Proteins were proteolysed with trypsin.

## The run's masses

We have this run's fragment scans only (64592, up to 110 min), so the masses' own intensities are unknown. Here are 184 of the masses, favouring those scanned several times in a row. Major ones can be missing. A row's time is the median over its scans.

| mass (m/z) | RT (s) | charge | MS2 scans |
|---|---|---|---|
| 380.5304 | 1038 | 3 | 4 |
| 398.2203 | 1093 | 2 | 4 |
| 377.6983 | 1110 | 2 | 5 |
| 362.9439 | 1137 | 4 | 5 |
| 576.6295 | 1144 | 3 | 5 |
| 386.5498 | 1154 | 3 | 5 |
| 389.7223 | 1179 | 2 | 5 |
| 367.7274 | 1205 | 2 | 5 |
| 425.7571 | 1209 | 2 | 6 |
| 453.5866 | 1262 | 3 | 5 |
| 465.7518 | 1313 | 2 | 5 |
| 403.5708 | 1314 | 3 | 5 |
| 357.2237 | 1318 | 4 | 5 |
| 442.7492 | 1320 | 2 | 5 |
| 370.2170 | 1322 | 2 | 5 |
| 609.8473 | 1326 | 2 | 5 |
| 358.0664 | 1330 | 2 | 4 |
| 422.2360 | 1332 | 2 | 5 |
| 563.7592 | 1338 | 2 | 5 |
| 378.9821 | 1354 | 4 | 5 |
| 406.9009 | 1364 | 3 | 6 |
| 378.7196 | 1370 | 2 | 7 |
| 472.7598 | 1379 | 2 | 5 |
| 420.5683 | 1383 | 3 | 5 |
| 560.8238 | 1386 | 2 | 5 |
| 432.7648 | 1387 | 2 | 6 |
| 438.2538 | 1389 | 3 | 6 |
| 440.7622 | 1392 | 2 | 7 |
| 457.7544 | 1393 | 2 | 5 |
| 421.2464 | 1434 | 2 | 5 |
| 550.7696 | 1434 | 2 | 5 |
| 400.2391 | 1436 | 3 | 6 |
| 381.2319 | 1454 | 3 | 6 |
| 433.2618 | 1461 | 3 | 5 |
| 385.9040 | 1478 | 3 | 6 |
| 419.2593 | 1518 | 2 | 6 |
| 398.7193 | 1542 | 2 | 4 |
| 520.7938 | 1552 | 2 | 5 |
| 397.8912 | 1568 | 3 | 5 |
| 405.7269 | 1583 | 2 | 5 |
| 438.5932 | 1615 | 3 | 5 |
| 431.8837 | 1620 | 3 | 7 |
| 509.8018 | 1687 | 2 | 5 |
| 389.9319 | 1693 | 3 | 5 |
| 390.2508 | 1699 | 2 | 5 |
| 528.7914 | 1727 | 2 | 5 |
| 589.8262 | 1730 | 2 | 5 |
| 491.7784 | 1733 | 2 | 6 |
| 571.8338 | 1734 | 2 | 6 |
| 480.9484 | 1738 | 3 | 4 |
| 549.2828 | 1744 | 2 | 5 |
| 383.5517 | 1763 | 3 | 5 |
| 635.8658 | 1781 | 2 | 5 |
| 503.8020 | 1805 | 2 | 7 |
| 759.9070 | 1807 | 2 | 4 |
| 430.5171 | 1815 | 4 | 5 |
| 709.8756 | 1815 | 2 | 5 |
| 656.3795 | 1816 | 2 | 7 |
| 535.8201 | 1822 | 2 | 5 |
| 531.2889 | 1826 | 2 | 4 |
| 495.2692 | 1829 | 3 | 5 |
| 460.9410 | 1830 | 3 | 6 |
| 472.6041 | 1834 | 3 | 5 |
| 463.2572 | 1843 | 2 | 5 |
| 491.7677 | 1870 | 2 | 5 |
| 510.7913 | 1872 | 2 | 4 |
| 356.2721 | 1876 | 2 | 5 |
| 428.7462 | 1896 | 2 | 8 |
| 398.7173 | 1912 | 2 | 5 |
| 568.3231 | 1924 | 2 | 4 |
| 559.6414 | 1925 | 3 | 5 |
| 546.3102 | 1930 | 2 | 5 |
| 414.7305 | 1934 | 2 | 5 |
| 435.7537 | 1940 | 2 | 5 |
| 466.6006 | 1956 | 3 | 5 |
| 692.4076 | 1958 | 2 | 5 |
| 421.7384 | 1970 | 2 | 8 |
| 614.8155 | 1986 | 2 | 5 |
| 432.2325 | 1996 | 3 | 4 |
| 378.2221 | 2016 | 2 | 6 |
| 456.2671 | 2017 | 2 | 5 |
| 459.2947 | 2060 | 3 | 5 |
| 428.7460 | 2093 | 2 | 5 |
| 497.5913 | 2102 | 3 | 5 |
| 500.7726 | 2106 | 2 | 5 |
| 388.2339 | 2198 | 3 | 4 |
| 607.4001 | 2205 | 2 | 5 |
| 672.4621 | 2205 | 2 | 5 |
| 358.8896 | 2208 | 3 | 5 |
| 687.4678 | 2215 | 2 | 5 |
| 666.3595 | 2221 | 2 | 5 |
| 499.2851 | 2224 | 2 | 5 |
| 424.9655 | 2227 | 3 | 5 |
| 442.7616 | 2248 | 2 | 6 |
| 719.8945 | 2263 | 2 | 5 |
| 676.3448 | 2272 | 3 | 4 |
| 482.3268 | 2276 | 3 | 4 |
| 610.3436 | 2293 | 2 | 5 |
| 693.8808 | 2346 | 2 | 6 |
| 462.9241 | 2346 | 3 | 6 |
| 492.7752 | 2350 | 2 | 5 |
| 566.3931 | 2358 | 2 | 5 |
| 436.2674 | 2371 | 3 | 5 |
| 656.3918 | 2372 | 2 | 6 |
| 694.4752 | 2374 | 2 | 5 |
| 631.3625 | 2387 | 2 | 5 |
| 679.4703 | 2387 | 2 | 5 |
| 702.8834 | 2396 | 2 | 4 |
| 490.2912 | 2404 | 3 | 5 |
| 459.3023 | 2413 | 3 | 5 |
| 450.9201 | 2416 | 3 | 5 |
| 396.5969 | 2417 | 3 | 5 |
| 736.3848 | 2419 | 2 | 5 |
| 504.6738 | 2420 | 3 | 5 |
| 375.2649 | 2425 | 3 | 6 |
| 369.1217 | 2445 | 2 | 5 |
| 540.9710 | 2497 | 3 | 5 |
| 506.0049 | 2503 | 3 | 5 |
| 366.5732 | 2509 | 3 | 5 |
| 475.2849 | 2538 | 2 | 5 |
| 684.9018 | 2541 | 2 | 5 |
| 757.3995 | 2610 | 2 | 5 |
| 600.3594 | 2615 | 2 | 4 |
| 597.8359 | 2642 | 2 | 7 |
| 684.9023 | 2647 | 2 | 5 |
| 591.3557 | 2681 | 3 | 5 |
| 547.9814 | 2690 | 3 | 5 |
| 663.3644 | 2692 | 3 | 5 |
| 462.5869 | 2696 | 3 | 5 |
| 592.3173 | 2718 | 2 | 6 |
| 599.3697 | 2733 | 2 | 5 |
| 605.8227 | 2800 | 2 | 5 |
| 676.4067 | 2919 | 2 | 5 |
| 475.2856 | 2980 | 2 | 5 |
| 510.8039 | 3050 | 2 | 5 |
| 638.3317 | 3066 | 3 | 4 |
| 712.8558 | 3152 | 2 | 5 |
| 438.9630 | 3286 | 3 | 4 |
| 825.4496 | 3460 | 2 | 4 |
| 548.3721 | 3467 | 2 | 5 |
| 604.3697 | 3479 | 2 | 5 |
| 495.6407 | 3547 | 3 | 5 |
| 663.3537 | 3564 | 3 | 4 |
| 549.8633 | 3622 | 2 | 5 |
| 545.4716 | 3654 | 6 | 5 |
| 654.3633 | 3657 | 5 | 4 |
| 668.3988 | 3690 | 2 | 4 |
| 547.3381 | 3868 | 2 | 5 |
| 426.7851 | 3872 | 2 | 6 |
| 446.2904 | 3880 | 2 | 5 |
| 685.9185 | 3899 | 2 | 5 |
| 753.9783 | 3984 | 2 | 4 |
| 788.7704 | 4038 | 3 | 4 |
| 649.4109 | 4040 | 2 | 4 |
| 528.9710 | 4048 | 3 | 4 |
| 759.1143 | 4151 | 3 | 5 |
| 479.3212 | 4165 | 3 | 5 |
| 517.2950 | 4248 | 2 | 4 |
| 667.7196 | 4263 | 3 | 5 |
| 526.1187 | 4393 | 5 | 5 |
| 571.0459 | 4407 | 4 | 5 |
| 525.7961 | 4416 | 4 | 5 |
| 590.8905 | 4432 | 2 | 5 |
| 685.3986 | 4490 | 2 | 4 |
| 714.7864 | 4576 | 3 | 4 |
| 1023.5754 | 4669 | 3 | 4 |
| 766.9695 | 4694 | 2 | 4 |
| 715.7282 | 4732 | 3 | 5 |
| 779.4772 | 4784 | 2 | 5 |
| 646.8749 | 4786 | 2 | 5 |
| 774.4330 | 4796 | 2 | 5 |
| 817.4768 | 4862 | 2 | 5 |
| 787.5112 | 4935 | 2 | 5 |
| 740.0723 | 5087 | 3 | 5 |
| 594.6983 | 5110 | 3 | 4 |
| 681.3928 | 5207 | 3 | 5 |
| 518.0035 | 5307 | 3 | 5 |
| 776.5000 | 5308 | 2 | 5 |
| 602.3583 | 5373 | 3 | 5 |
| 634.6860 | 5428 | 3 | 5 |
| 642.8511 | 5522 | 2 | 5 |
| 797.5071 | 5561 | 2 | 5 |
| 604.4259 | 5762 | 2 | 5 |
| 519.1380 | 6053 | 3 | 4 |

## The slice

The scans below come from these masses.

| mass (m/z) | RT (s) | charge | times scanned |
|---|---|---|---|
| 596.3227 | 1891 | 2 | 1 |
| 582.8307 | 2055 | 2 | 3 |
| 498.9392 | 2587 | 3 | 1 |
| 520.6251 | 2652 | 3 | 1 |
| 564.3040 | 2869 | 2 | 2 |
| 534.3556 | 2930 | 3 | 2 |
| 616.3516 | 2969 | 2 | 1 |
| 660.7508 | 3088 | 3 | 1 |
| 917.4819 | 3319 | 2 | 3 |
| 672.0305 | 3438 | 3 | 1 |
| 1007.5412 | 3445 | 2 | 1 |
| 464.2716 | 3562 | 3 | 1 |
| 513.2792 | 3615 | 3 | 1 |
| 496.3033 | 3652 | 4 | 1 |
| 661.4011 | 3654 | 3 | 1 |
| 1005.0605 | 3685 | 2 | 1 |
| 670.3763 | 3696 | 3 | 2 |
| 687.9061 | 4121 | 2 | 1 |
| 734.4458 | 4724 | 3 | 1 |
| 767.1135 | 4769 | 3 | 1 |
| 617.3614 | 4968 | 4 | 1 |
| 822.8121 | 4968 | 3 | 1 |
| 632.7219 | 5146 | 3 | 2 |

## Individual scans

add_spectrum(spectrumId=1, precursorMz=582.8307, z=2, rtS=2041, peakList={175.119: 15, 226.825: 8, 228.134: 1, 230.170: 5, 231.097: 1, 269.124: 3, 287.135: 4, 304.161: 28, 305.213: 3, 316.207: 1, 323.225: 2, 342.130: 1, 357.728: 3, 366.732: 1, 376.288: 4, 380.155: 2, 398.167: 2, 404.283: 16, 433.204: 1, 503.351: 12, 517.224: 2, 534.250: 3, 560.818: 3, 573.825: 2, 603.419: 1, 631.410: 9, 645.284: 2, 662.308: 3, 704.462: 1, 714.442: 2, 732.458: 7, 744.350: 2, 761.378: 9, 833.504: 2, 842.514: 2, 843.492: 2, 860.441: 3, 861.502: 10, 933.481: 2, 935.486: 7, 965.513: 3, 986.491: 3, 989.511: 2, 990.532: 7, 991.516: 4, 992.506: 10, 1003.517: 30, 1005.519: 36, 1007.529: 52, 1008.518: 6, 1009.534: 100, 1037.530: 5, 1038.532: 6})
Hits:
- [+304.2071]-VVQTEER	0.99
Peak identities:
175.119,y1
304.161,y2
433.204,y3
534.250,y4
662.308,y5
761.378,y6
404.283,b1
503.351,b2
631.410,b3
732.458,b4
861.502,b5
287.135,y2-NH3
517.224,y4-NH3
645.284,y5-NH3
744.350,y6-NH3
714.442,b4-H2O
843.492,b5-H2O
376.288,a1
603.419,a3
704.462,a4
833.504,a5
573.825,precursor-H2O++
305.213,tag ion

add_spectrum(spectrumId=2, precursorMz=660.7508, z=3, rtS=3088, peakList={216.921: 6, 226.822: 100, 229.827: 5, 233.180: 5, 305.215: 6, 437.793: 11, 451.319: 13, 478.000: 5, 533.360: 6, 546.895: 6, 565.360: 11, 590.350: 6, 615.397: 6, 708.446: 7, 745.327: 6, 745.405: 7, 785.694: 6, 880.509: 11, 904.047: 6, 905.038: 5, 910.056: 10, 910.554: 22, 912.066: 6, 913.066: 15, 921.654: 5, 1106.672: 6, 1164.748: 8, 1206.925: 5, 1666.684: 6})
Hits:
- [+304.2071]-K[+304.2071]HILESVNK[+304.2071]	0.99
Peak identities:
451.319,y1
565.360,y2
880.509,y5
1106.672,y7
437.793,b2++
615.397,b5++
708.446,b7++
305.215,tag ion

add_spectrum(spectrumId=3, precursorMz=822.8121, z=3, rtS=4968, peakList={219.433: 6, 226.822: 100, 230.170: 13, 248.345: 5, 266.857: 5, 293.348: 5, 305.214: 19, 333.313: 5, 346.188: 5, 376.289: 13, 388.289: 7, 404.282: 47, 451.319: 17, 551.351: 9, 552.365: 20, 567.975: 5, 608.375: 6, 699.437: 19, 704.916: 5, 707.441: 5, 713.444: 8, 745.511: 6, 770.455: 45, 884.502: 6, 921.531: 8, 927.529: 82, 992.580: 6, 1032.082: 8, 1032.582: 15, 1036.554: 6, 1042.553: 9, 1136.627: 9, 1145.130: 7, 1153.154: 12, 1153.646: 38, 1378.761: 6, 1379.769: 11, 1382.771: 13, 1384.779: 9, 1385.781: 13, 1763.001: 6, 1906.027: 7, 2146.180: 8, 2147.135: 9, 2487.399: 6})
Hits:
- [+304.2071]-VFGVDVAK[+304.2071]DPMFTK[+304.2071]	0.99
Peak identities:
451.319,y1
552.365,y2
699.437,y3
927.529,y5
1042.553,y6
1032.082,y13++
404.282,b1
551.351,b2
608.375,b3
707.441,b4
921.531,b6
992.580,b7
770.455,b9++
884.502,b11++
376.289,a1
305.214,tag ion
1032.582,y13++ 13C

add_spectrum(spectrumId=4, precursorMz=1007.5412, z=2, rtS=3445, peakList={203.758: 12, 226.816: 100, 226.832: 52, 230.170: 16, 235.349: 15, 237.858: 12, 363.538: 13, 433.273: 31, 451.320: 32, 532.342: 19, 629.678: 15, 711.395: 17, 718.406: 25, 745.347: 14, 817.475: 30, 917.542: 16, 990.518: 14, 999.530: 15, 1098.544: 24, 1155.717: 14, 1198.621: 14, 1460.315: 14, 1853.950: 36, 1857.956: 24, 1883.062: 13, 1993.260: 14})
Hits:
- [+304.2071]-QVGEVVGNTDEMK[+304.2071]	0.99
Peak identities:
451.320,y1
1098.544,y7
433.273,b1
532.342,b2
718.406,b4
817.475,b5

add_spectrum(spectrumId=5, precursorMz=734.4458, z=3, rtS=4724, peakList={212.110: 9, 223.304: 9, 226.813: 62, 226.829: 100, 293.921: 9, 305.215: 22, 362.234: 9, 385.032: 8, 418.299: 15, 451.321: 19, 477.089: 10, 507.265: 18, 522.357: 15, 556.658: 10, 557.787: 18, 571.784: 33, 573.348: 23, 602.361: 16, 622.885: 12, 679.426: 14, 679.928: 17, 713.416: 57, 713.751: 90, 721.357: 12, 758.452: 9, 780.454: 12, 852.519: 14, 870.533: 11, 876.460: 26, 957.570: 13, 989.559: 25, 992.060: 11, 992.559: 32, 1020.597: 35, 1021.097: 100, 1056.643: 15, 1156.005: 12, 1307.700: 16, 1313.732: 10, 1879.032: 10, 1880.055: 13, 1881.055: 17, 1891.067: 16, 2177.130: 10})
Hits:
- [+304.2071]-GHVK[+304.2071]DVILEVTGGIR	0.90
Peak identities:
602.361,y6
957.570,y9
1056.643,y10
362.234,b1
573.348,b5++
622.885,b6++
679.426,b7++
305.215,tag ion
679.928,b7++ 13C

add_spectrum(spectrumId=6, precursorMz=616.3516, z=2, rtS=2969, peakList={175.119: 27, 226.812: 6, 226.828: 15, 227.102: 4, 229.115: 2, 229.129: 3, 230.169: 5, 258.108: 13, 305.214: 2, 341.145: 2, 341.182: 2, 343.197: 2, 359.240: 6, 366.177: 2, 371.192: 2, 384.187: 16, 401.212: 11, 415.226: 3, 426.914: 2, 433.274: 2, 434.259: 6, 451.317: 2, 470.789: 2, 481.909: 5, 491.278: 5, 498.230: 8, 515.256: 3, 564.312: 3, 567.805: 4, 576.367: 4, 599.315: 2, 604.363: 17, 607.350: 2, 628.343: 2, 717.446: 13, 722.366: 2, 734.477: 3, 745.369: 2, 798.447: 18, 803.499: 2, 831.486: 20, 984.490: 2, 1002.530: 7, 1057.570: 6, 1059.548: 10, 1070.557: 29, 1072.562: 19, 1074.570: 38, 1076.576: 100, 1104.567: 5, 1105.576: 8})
Hits:
- [+304.2071]-EGLINPER	0.99
Peak identities:
175.119,y1
401.212,y3
515.256,y4
628.343,y5
798.447,y7
434.259,b1
491.278,b2
604.363,b3
717.446,b4
831.486,b5
1057.570,b7
384.187,y3-NH3
498.230,y4-NH3
576.367,a3
803.499,a5
607.350,precursor-H2O++
341.145,NPE internal
305.214,tag ion

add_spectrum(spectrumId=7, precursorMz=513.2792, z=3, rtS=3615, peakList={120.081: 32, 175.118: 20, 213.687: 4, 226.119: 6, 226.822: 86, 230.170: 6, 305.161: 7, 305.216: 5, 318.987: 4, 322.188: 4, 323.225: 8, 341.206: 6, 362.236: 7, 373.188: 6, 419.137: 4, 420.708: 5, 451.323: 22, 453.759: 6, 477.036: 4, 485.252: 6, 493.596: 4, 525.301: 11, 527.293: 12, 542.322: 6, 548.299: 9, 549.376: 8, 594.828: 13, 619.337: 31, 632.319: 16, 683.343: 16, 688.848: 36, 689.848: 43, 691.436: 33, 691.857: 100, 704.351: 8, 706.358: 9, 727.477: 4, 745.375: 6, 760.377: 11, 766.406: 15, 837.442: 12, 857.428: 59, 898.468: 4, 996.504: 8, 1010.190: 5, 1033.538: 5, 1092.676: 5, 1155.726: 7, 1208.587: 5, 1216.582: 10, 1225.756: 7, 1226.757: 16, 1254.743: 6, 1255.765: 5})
Hits:
- [+304.2071]-GYRPQFYFR	0.99
Peak identities:
175.118,y1
322.188,y2
485.252,y3
632.319,y4
760.377,y5
857.428,y6
362.236,b1
525.301,b2
341.206,b3++
453.759,b5++
527.293,b6++
305.161,y2-NH3
420.708,y6-NH3++
996.504,y7-NH3
373.188,PQF internal
120.081,immonium F
305.216,tag ion

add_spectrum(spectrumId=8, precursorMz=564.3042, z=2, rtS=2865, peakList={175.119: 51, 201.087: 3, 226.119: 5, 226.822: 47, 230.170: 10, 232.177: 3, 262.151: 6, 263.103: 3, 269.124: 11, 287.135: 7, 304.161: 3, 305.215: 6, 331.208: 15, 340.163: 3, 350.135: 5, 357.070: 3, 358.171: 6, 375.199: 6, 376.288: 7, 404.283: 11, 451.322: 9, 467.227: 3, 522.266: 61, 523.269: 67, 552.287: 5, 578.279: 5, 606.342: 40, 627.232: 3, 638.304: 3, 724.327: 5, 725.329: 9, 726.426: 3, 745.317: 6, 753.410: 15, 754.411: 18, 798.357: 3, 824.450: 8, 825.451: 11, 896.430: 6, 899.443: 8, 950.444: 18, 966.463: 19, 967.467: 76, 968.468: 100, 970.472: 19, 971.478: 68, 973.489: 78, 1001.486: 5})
Hits:
- [+304.2071]-VSDFAER	0.95
Peak identities:
175.119,y1
304.161,y2
375.199,y3
522.266,y4
724.327,y6
404.283,b1
606.342,b3
753.410,b4
824.450,b5
287.135,y2-NH3
358.171,y3-NH3
376.288,a1
350.135,SDF internal
305.215,tag ion

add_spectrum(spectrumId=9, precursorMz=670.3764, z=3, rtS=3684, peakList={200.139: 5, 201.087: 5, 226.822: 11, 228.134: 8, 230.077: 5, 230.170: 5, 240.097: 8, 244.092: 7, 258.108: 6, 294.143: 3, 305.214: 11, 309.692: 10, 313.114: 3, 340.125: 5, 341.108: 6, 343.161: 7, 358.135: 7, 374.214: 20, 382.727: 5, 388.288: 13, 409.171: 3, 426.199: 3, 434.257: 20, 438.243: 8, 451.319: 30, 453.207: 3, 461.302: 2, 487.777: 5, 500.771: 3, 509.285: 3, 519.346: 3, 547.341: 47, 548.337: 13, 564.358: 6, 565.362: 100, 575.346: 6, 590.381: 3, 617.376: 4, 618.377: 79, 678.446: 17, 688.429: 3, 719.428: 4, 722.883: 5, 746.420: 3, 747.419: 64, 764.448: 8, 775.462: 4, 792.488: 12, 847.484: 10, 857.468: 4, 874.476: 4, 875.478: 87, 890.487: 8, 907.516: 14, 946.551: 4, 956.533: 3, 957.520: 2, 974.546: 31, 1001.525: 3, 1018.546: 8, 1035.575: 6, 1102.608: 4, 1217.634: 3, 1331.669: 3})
Hits:
- [+304.2071]-ELAEQVQDNINK[+304.2071]	0.99
Peak identities:
451.319,y1
565.362,y2
678.446,y3
792.488,y4
907.516,y5
1035.575,y6
434.257,b1
547.341,b2
618.377,b3
747.419,b4
875.478,b5
974.546,b6
1102.608,b7
1217.634,b8
1331.669,b9
548.337,y2-NH3
775.462,y4-NH3
890.487,y5-NH3
1018.546,y6-NH3
509.285,y6-H2O++
722.883,y10-H2O++
857.468,b5-H2O
956.533,b6-H2O
957.520,b6-NH3
519.346,a2
590.381,a3
719.428,a4
847.484,a5
946.551,a6
200.139,QV-CO internal
201.087,AE internal
228.134,QV internal
230.077,DN internal
240.097,EQ-H2O internal
244.092,QD internal
258.108,EQ internal
343.161,VQD internal
358.135,QDN internal
305.214,tag ion

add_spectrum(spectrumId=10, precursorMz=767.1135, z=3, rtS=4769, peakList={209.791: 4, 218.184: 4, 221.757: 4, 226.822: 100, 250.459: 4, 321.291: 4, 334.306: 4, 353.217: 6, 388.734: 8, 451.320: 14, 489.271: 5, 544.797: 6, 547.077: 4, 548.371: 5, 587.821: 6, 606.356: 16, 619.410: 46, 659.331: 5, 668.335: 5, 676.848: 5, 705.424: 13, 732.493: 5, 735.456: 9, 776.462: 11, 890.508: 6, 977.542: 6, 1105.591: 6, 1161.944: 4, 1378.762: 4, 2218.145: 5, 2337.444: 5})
Hits:
- [+304.2071]-GPFVANSQYTVVIPAK[+304.2071]	0.99
Peak identities:
451.320,y1
619.410,y3
732.493,y4
606.356,b3
705.424,b4
776.462,b5
890.508,b6
977.542,b7
1105.591,b8

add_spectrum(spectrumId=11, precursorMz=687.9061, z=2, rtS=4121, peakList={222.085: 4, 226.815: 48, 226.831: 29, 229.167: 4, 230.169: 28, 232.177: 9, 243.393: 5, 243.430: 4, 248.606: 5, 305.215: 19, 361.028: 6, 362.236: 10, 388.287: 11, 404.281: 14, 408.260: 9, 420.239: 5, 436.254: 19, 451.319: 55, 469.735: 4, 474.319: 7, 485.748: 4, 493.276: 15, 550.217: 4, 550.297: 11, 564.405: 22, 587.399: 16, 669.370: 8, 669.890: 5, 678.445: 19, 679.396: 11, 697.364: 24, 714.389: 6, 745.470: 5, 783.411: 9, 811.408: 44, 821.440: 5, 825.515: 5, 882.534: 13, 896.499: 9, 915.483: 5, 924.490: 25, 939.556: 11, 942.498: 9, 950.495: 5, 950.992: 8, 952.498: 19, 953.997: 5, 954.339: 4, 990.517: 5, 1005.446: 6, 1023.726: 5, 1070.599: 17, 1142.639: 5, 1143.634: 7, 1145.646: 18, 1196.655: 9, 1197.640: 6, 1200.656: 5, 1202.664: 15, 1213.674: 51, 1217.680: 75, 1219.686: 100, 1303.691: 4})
Hits:
- [+304.2071]-MGGFNLK[+304.2071]	0.99
Peak identities:
451.319,y1
564.405,y2
678.445,y3
825.515,y4
882.534,y5
939.556,y6
436.254,b1
493.276,b2
550.297,b3
697.364,b4
811.408,b5
924.490,b6
408.260,a1
669.370,a4
783.411,a5
896.499,a6
679.396,precursor-NH3++
305.215,tag ion

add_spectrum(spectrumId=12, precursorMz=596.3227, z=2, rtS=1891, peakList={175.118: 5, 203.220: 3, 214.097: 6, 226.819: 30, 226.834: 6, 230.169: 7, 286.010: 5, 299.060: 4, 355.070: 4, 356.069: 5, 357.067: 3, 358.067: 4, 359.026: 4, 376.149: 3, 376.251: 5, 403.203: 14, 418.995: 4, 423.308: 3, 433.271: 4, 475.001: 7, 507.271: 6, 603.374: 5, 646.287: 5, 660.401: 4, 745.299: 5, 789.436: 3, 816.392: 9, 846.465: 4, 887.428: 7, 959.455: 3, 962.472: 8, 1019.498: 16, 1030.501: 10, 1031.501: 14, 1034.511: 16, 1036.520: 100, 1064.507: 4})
Hits:
- [+304.2071]-AGLGGEGNGR	0.99
Peak identities:
175.118,y1
403.203,y4
646.287,y7
816.392,y9
376.251,b1
433.271,b2
603.374,b4
660.401,b5
789.436,b6
846.465,b7

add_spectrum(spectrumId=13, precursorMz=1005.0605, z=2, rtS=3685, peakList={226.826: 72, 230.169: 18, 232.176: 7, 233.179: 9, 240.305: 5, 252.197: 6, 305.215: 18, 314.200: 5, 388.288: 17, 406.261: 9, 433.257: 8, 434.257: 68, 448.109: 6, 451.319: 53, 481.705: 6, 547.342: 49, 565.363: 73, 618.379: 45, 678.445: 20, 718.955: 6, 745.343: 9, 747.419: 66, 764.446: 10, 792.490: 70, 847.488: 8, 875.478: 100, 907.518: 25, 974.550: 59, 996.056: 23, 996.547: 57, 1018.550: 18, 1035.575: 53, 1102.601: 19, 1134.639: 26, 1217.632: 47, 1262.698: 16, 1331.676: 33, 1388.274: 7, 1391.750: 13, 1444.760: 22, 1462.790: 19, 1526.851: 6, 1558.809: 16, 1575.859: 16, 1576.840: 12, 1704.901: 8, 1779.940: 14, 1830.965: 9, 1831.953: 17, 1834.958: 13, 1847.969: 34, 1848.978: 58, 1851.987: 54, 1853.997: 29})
Same neutral mass as scan 9, at another charge and at about the same time. Shared peaks include that scan's b8, b9, y1, y2, y3, y4, y5 and y6.
Hits:
- [+304.2071]-ELAEQVQDNINK[+304.2071]	0.99
Peak identities:
451.319,y1
565.363,y2
678.445,y3
792.490,y4
907.518,y5
1035.575,y6
1134.639,y7
1262.698,y8
1391.750,y9
1462.790,y10
1575.859,y11
434.257,b1
547.342,b2
618.379,b3
747.419,b4
875.478,b5
974.550,b6
1102.601,b7
1217.632,b8
1331.676,b9
1444.760,b10
1558.809,b11
1018.550,y6-NH3
406.261,a1
847.488,a5
996.056,precursor-H2O++
996.547,precursor-NH3++
305.215,tag ion

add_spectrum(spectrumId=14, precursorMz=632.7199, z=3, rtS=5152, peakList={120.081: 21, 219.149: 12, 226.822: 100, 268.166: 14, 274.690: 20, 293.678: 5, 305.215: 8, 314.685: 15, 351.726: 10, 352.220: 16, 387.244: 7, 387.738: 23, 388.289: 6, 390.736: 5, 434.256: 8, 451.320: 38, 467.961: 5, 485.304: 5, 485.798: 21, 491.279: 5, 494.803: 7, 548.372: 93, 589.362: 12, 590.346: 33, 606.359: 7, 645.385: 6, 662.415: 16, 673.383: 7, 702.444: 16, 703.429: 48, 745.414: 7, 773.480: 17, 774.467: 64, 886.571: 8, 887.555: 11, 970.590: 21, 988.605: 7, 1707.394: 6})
Hits:
- [+304.2071]-Q[+0.9840]GVLALTFVNPK[+304.2071]	0.99
Peak identities:
451.320,y1
548.372,y2
274.690,y2++
662.415,y3
434.256,b1
491.279,b2
590.346,b3
703.429,b4
774.467,b5
887.555,b6
988.605,b7
645.385,y3-NH3
970.590,b7-H2O
120.081,immonium F
305.215,tag ion

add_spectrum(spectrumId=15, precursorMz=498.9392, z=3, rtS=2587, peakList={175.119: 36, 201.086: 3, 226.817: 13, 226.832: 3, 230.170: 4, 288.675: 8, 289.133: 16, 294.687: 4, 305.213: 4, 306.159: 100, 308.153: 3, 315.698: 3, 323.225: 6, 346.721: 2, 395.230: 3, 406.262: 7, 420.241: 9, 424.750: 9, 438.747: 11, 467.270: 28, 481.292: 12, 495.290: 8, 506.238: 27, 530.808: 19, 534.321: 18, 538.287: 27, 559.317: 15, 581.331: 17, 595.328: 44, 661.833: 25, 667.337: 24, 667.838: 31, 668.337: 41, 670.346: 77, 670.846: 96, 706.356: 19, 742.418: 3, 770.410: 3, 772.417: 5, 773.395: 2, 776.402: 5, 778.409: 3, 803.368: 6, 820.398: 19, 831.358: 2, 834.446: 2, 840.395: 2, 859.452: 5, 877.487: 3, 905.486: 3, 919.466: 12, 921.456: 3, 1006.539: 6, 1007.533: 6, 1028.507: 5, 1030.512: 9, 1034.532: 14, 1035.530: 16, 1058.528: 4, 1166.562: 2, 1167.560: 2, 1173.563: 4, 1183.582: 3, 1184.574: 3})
Hits:
- [+304.2071]-DRVNSIAEMR	0.99
Peak identities:
175.119,y1
306.159,y2
506.238,y4
706.356,y6
820.398,y7
919.466,y8
538.287,y9++
420.241,b1
288.675,b2++
395.230,b4++
438.747,b5++
495.290,b6++
530.808,b7++
595.328,b8++
289.133,y2-NH3
803.368,y7-NH3
559.317,b2-NH3
859.452,b5-NH3
201.086,AE internal
305.213,tag ion

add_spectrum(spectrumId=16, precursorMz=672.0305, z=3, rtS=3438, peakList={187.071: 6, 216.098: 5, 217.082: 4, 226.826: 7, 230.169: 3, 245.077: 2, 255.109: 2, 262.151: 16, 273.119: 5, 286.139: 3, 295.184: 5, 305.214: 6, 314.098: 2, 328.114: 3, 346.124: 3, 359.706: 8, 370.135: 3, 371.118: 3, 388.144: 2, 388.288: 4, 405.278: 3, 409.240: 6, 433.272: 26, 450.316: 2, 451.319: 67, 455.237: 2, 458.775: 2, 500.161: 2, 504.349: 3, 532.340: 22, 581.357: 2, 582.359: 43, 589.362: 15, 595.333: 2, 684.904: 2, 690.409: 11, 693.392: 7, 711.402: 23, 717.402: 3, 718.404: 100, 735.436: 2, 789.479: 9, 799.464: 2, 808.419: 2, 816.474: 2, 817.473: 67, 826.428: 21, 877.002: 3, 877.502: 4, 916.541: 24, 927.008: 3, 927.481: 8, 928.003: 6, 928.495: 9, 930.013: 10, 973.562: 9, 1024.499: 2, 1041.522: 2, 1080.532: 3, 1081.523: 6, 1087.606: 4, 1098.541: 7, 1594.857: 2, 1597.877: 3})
Same neutral mass as scan 4, at another charge and at about the same time. Shared peaks include scan 4's b1, b2, b4, b5, y1 and y7.
Hits:
- [+304.2071]-QVGEVVGNTDEMK[+304.2071]	0.99
Peak identities:
451.319,y1
582.359,y2
711.402,y3
826.428,y4
927.481,y5
1041.522,y6
1098.541,y7
433.272,b1
532.340,b2
589.362,b3
718.404,b4
817.473,b5
916.541,b6
973.562,b7
1087.606,b8
693.392,y3-H2O
808.419,y4-H2O
455.237,y5-H2O++
1024.499,y6-NH3
1080.532,y7-H2O
1081.523,y7-NH3
799.464,b5-H2O
405.278,a1
504.349,a2
690.409,a4
789.479,a5
187.071,GE internal
216.098,NT internal
217.082,TD internal
245.077,DE internal
255.109,GNT-H2O internal
273.119,GNT internal
286.139,VGE internal
328.114,TDE-H2O internal
346.124,TDE internal
388.144,GNTD internal
305.214,tag ion

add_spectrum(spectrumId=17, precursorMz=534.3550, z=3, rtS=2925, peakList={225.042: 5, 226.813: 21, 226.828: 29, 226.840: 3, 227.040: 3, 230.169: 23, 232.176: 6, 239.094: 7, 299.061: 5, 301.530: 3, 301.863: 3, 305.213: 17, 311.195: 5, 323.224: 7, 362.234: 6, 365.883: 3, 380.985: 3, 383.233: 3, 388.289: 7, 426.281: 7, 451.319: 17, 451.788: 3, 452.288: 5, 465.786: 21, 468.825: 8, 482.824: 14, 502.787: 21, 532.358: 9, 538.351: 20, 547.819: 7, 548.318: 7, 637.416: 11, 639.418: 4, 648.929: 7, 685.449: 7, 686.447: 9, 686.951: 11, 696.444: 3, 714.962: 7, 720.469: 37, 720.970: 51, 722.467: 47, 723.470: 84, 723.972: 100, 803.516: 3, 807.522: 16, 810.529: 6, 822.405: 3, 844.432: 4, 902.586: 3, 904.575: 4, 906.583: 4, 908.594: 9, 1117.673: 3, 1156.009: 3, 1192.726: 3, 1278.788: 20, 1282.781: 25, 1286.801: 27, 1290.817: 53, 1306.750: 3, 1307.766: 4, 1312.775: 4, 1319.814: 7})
Hits:
- [+304.2071]-GK[+304.2071]GLVSK[+304.2071]	0.90
Peak identities:
451.319,y1
538.351,y2
637.416,y3
807.522,y5
362.234,b1
426.281,b3++
482.824,b4++
532.358,b5++
305.213,tag ion

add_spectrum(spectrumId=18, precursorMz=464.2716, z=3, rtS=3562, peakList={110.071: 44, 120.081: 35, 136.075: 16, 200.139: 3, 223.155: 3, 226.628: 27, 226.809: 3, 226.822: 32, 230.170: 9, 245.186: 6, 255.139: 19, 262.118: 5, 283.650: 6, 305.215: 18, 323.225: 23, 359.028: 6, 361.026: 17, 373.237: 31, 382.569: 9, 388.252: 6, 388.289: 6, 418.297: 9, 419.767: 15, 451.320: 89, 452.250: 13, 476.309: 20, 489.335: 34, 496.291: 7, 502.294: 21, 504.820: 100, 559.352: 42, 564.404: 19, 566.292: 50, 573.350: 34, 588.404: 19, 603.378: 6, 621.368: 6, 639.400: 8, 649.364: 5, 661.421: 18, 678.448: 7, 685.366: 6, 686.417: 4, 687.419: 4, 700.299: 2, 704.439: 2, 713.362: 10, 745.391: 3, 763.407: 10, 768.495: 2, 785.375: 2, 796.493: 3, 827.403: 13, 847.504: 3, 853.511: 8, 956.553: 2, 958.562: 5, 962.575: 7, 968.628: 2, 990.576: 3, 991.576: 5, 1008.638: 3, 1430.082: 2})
Against scan 11, the neutral mass is about 16.00 Da heavier. The peaks in common include scan 11's y1, y2 and y3. Shifted by that mass: scan 11's b1 to 452.250, b3 to 566.292, b4 to 713.362, b5 to 827.403.
Hits:
- [+304.2071]-M[+15.9949]GGFNLK[+304.2071]	0.99
Peak identities:
451.320,y1
564.404,y2
678.448,y3
452.250,b1
566.292,b3
713.362,b4
827.403,b5
661.421,y3-NH3
502.294,b3-CH4SO
649.364,b4-CH4SO
763.407,b5-CH4SO
685.366,a4
262.118,GGF internal
120.081,immonium F
305.215,tag ion

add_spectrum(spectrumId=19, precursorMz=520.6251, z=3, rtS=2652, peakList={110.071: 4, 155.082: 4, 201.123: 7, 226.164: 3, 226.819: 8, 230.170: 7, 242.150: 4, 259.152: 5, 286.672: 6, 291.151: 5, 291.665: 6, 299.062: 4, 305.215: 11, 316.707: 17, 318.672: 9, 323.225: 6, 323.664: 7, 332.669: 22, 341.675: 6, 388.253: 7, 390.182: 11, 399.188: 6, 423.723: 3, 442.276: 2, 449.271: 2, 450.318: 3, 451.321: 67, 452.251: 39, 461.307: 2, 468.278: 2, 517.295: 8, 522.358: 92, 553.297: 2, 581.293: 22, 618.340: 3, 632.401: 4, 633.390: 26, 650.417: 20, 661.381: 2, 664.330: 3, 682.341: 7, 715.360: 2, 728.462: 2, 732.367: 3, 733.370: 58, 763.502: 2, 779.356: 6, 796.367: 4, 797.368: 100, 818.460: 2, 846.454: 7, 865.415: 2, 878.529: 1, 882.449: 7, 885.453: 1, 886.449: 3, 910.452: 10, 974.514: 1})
Hits:
- [+304.2071]-M[+15.9949]ETDLQAK[+304.2071]	0.99
Peak identities:
451.321,y1
226.164,y1++
522.358,y2
650.417,y3
763.502,y4
878.529,y5
452.251,b1
581.293,b2
682.341,b3
797.368,b4
910.452,b5
633.390,y3-NH3
517.295,b2-CH4SO
618.340,b3-CH4SO
664.330,b3-H2O
733.370,b4-CH4SO
779.356,b4-H2O
846.454,b5-CH4SO
974.514,b6-CH4SO
553.297,a2
242.150,LQ internal
305.215,tag ion

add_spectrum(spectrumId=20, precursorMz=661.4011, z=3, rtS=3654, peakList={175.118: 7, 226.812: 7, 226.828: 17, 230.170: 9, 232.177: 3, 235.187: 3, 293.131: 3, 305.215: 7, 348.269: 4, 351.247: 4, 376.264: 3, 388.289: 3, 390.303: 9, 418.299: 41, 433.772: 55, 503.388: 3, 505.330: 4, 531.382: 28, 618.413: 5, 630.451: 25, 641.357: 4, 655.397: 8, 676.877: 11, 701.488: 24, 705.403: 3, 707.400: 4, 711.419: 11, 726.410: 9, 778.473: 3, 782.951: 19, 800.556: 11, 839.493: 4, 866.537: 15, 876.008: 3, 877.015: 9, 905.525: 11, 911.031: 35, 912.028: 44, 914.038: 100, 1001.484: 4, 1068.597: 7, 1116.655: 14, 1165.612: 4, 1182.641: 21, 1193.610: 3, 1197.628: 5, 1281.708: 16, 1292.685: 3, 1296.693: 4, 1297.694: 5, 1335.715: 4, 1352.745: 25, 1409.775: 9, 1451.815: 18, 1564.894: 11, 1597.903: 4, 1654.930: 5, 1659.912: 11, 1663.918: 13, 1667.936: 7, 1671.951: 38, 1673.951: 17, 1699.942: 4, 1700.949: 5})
Hits:
- [+304.2071]-LIVAVNSDASTK[+304.2071]R	0.99
Peak identities:
175.118,y1
866.537,y5
433.772,y5++
1068.597,y7
1182.641,y8
1281.708,y9
641.357,y9++
1352.745,y10
676.877,y10++
1451.815,y11
726.410,y11++
1564.894,y12
782.951,y12++
418.299,b1
531.382,b2
630.451,b3
701.488,b4
800.556,b5
1116.655,b8
778.473,y4-NH3
1165.612,y8-NH3
1335.715,y10-NH3
390.303,a1
503.388,a2
655.397,precursor-H2O+++
305.215,tag ion

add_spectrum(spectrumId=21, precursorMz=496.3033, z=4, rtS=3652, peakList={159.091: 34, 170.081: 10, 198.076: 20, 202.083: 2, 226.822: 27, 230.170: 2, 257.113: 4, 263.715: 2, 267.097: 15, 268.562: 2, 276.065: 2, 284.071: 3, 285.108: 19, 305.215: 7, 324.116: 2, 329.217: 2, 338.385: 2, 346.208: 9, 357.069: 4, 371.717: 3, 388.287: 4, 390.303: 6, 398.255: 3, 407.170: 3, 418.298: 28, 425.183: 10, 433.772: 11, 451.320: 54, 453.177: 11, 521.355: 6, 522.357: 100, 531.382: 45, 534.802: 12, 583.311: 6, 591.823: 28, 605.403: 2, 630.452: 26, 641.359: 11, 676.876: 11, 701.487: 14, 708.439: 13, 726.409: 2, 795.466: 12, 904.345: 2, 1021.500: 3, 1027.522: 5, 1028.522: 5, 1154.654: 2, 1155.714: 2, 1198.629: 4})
The same neutral mass as scan 20, at another charge and at about the same time. Recurring here: that scan's b1, b2, b3, b4, y5++, y9++, y10++ and y11++.
Hits:
- [+304.2071]-LIVAVNSDASTK[+304.2071]R	0.99
Peak identities:
398.255,y4++
433.772,y5++
534.802,y7++
591.823,y8++
641.359,y9++
676.876,y10++
726.409,y11++
418.298,b1
531.382,b2
630.452,b3
701.487,b4
583.311,y8-NH3++
390.303,a1
305.215,tag ion

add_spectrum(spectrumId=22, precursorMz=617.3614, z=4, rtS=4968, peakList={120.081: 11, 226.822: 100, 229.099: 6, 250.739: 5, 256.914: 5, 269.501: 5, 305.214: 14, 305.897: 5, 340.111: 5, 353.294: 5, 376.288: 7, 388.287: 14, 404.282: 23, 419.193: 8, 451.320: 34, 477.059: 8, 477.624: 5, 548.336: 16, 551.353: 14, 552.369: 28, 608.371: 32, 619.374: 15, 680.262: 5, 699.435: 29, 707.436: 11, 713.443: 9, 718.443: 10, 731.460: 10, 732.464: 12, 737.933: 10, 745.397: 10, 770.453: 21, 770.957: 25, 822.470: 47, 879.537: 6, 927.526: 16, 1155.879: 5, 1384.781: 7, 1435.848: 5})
The same neutral mass as scan 3, in a different charge state and at about the same time. The peaks in common include that scan's b2, b3, b4, b9++, y1, y2, y3 and y5.
Hits:
- [+304.2071]-VFGVDVAK[+304.2071]DPMFTK[+304.2071]	0.99
Peak identities:
451.320,y1
552.369,y2
699.435,y3
927.526,y5
737.933,y7++
404.282,b1
551.353,b2
608.371,b3
707.436,b4
822.470,b5
770.453,b9++
376.288,a1
229.099,PM internal
419.193,FGVD internal
548.336,K[+304.2071]D internal
619.374,AK[+304.2071]D internal
718.443,DVAK[+304.2071] internal
120.081,immonium F
305.214,tag ion
770.957,b9++ 13C

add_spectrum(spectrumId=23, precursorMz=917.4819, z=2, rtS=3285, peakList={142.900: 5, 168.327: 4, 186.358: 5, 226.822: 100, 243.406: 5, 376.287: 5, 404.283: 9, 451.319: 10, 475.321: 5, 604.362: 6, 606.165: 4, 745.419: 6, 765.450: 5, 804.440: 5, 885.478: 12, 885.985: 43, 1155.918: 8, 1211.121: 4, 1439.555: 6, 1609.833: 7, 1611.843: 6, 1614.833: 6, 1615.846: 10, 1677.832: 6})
Hits:
- [+304.2071]-VAEAEMATM[+15.9949]EK[+304.2071]	0.50
- [+304.2071]-VAEAEM[+15.9949]ATMEK[+304.2071]	0.40
The fragments leave the site open.
Peak identities, assuming the first:
451.319,y1
404.283,b1
475.321,b2
604.362,b3
804.440,b5
376.287,a1
885.478,precursor-CH4SO++

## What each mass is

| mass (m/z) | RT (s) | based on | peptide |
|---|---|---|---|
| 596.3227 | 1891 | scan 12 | [+304.2071]-AGLGGEGNGR |
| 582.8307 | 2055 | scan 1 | [+304.2071]-VVQTEER |
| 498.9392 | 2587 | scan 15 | [+304.2071]-DRVNSIAEMR |
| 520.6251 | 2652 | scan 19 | [+304.2071]-M[+15.9949]ETDLQAK[+304.2071] |
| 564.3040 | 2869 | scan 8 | [+304.2071]-VSDFAER |
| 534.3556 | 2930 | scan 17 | [+304.2071]-GK[+304.2071]GLVSK[+304.2071] |
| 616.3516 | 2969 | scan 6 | [+304.2071]-EGLINPER |
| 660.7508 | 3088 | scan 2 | [+304.2071]-K[+304.2071]HILESVNK[+304.2071] |
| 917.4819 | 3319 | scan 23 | [+304.2071]-VAEAEMATM[+15.9949]EK[+304.2071] (site uncertain) |
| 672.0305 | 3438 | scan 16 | [+304.2071]-QVGEVVGNTDEMK[+304.2071] |
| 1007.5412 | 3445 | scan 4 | [+304.2071]-QVGEVVGNTDEMK[+304.2071] |
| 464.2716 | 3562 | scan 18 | [+304.2071]-M[+15.9949]GGFNLK[+304.2071] |
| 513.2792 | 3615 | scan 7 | [+304.2071]-GYRPQFYFR |
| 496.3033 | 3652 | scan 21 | [+304.2071]-LIVAVNSDASTK[+304.2071]R |
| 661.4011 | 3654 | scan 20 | [+304.2071]-LIVAVNSDASTK[+304.2071]R |
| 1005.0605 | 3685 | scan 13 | [+304.2071]-ELAEQVQDNINK[+304.2071] |
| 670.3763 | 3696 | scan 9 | [+304.2071]-ELAEQVQDNINK[+304.2071] |
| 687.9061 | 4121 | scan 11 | [+304.2071]-MGGFNLK[+304.2071] |
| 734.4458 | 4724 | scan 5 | [+304.2071]-GHVK[+304.2071]DVILEVTGGIR |
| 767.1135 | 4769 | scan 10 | [+304.2071]-GPFVANSQYTVVIPAK[+304.2071] |
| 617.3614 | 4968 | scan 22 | [+304.2071]-VFGVDVAK[+304.2071]DPMFTK[+304.2071] |
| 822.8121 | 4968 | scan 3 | [+304.2071]-VFGVDVAK[+304.2071]DPMFTK[+304.2071] |
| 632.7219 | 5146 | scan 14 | [+304.2071]-Q[+0.9840]GVLALTFVNPK[+304.2071] |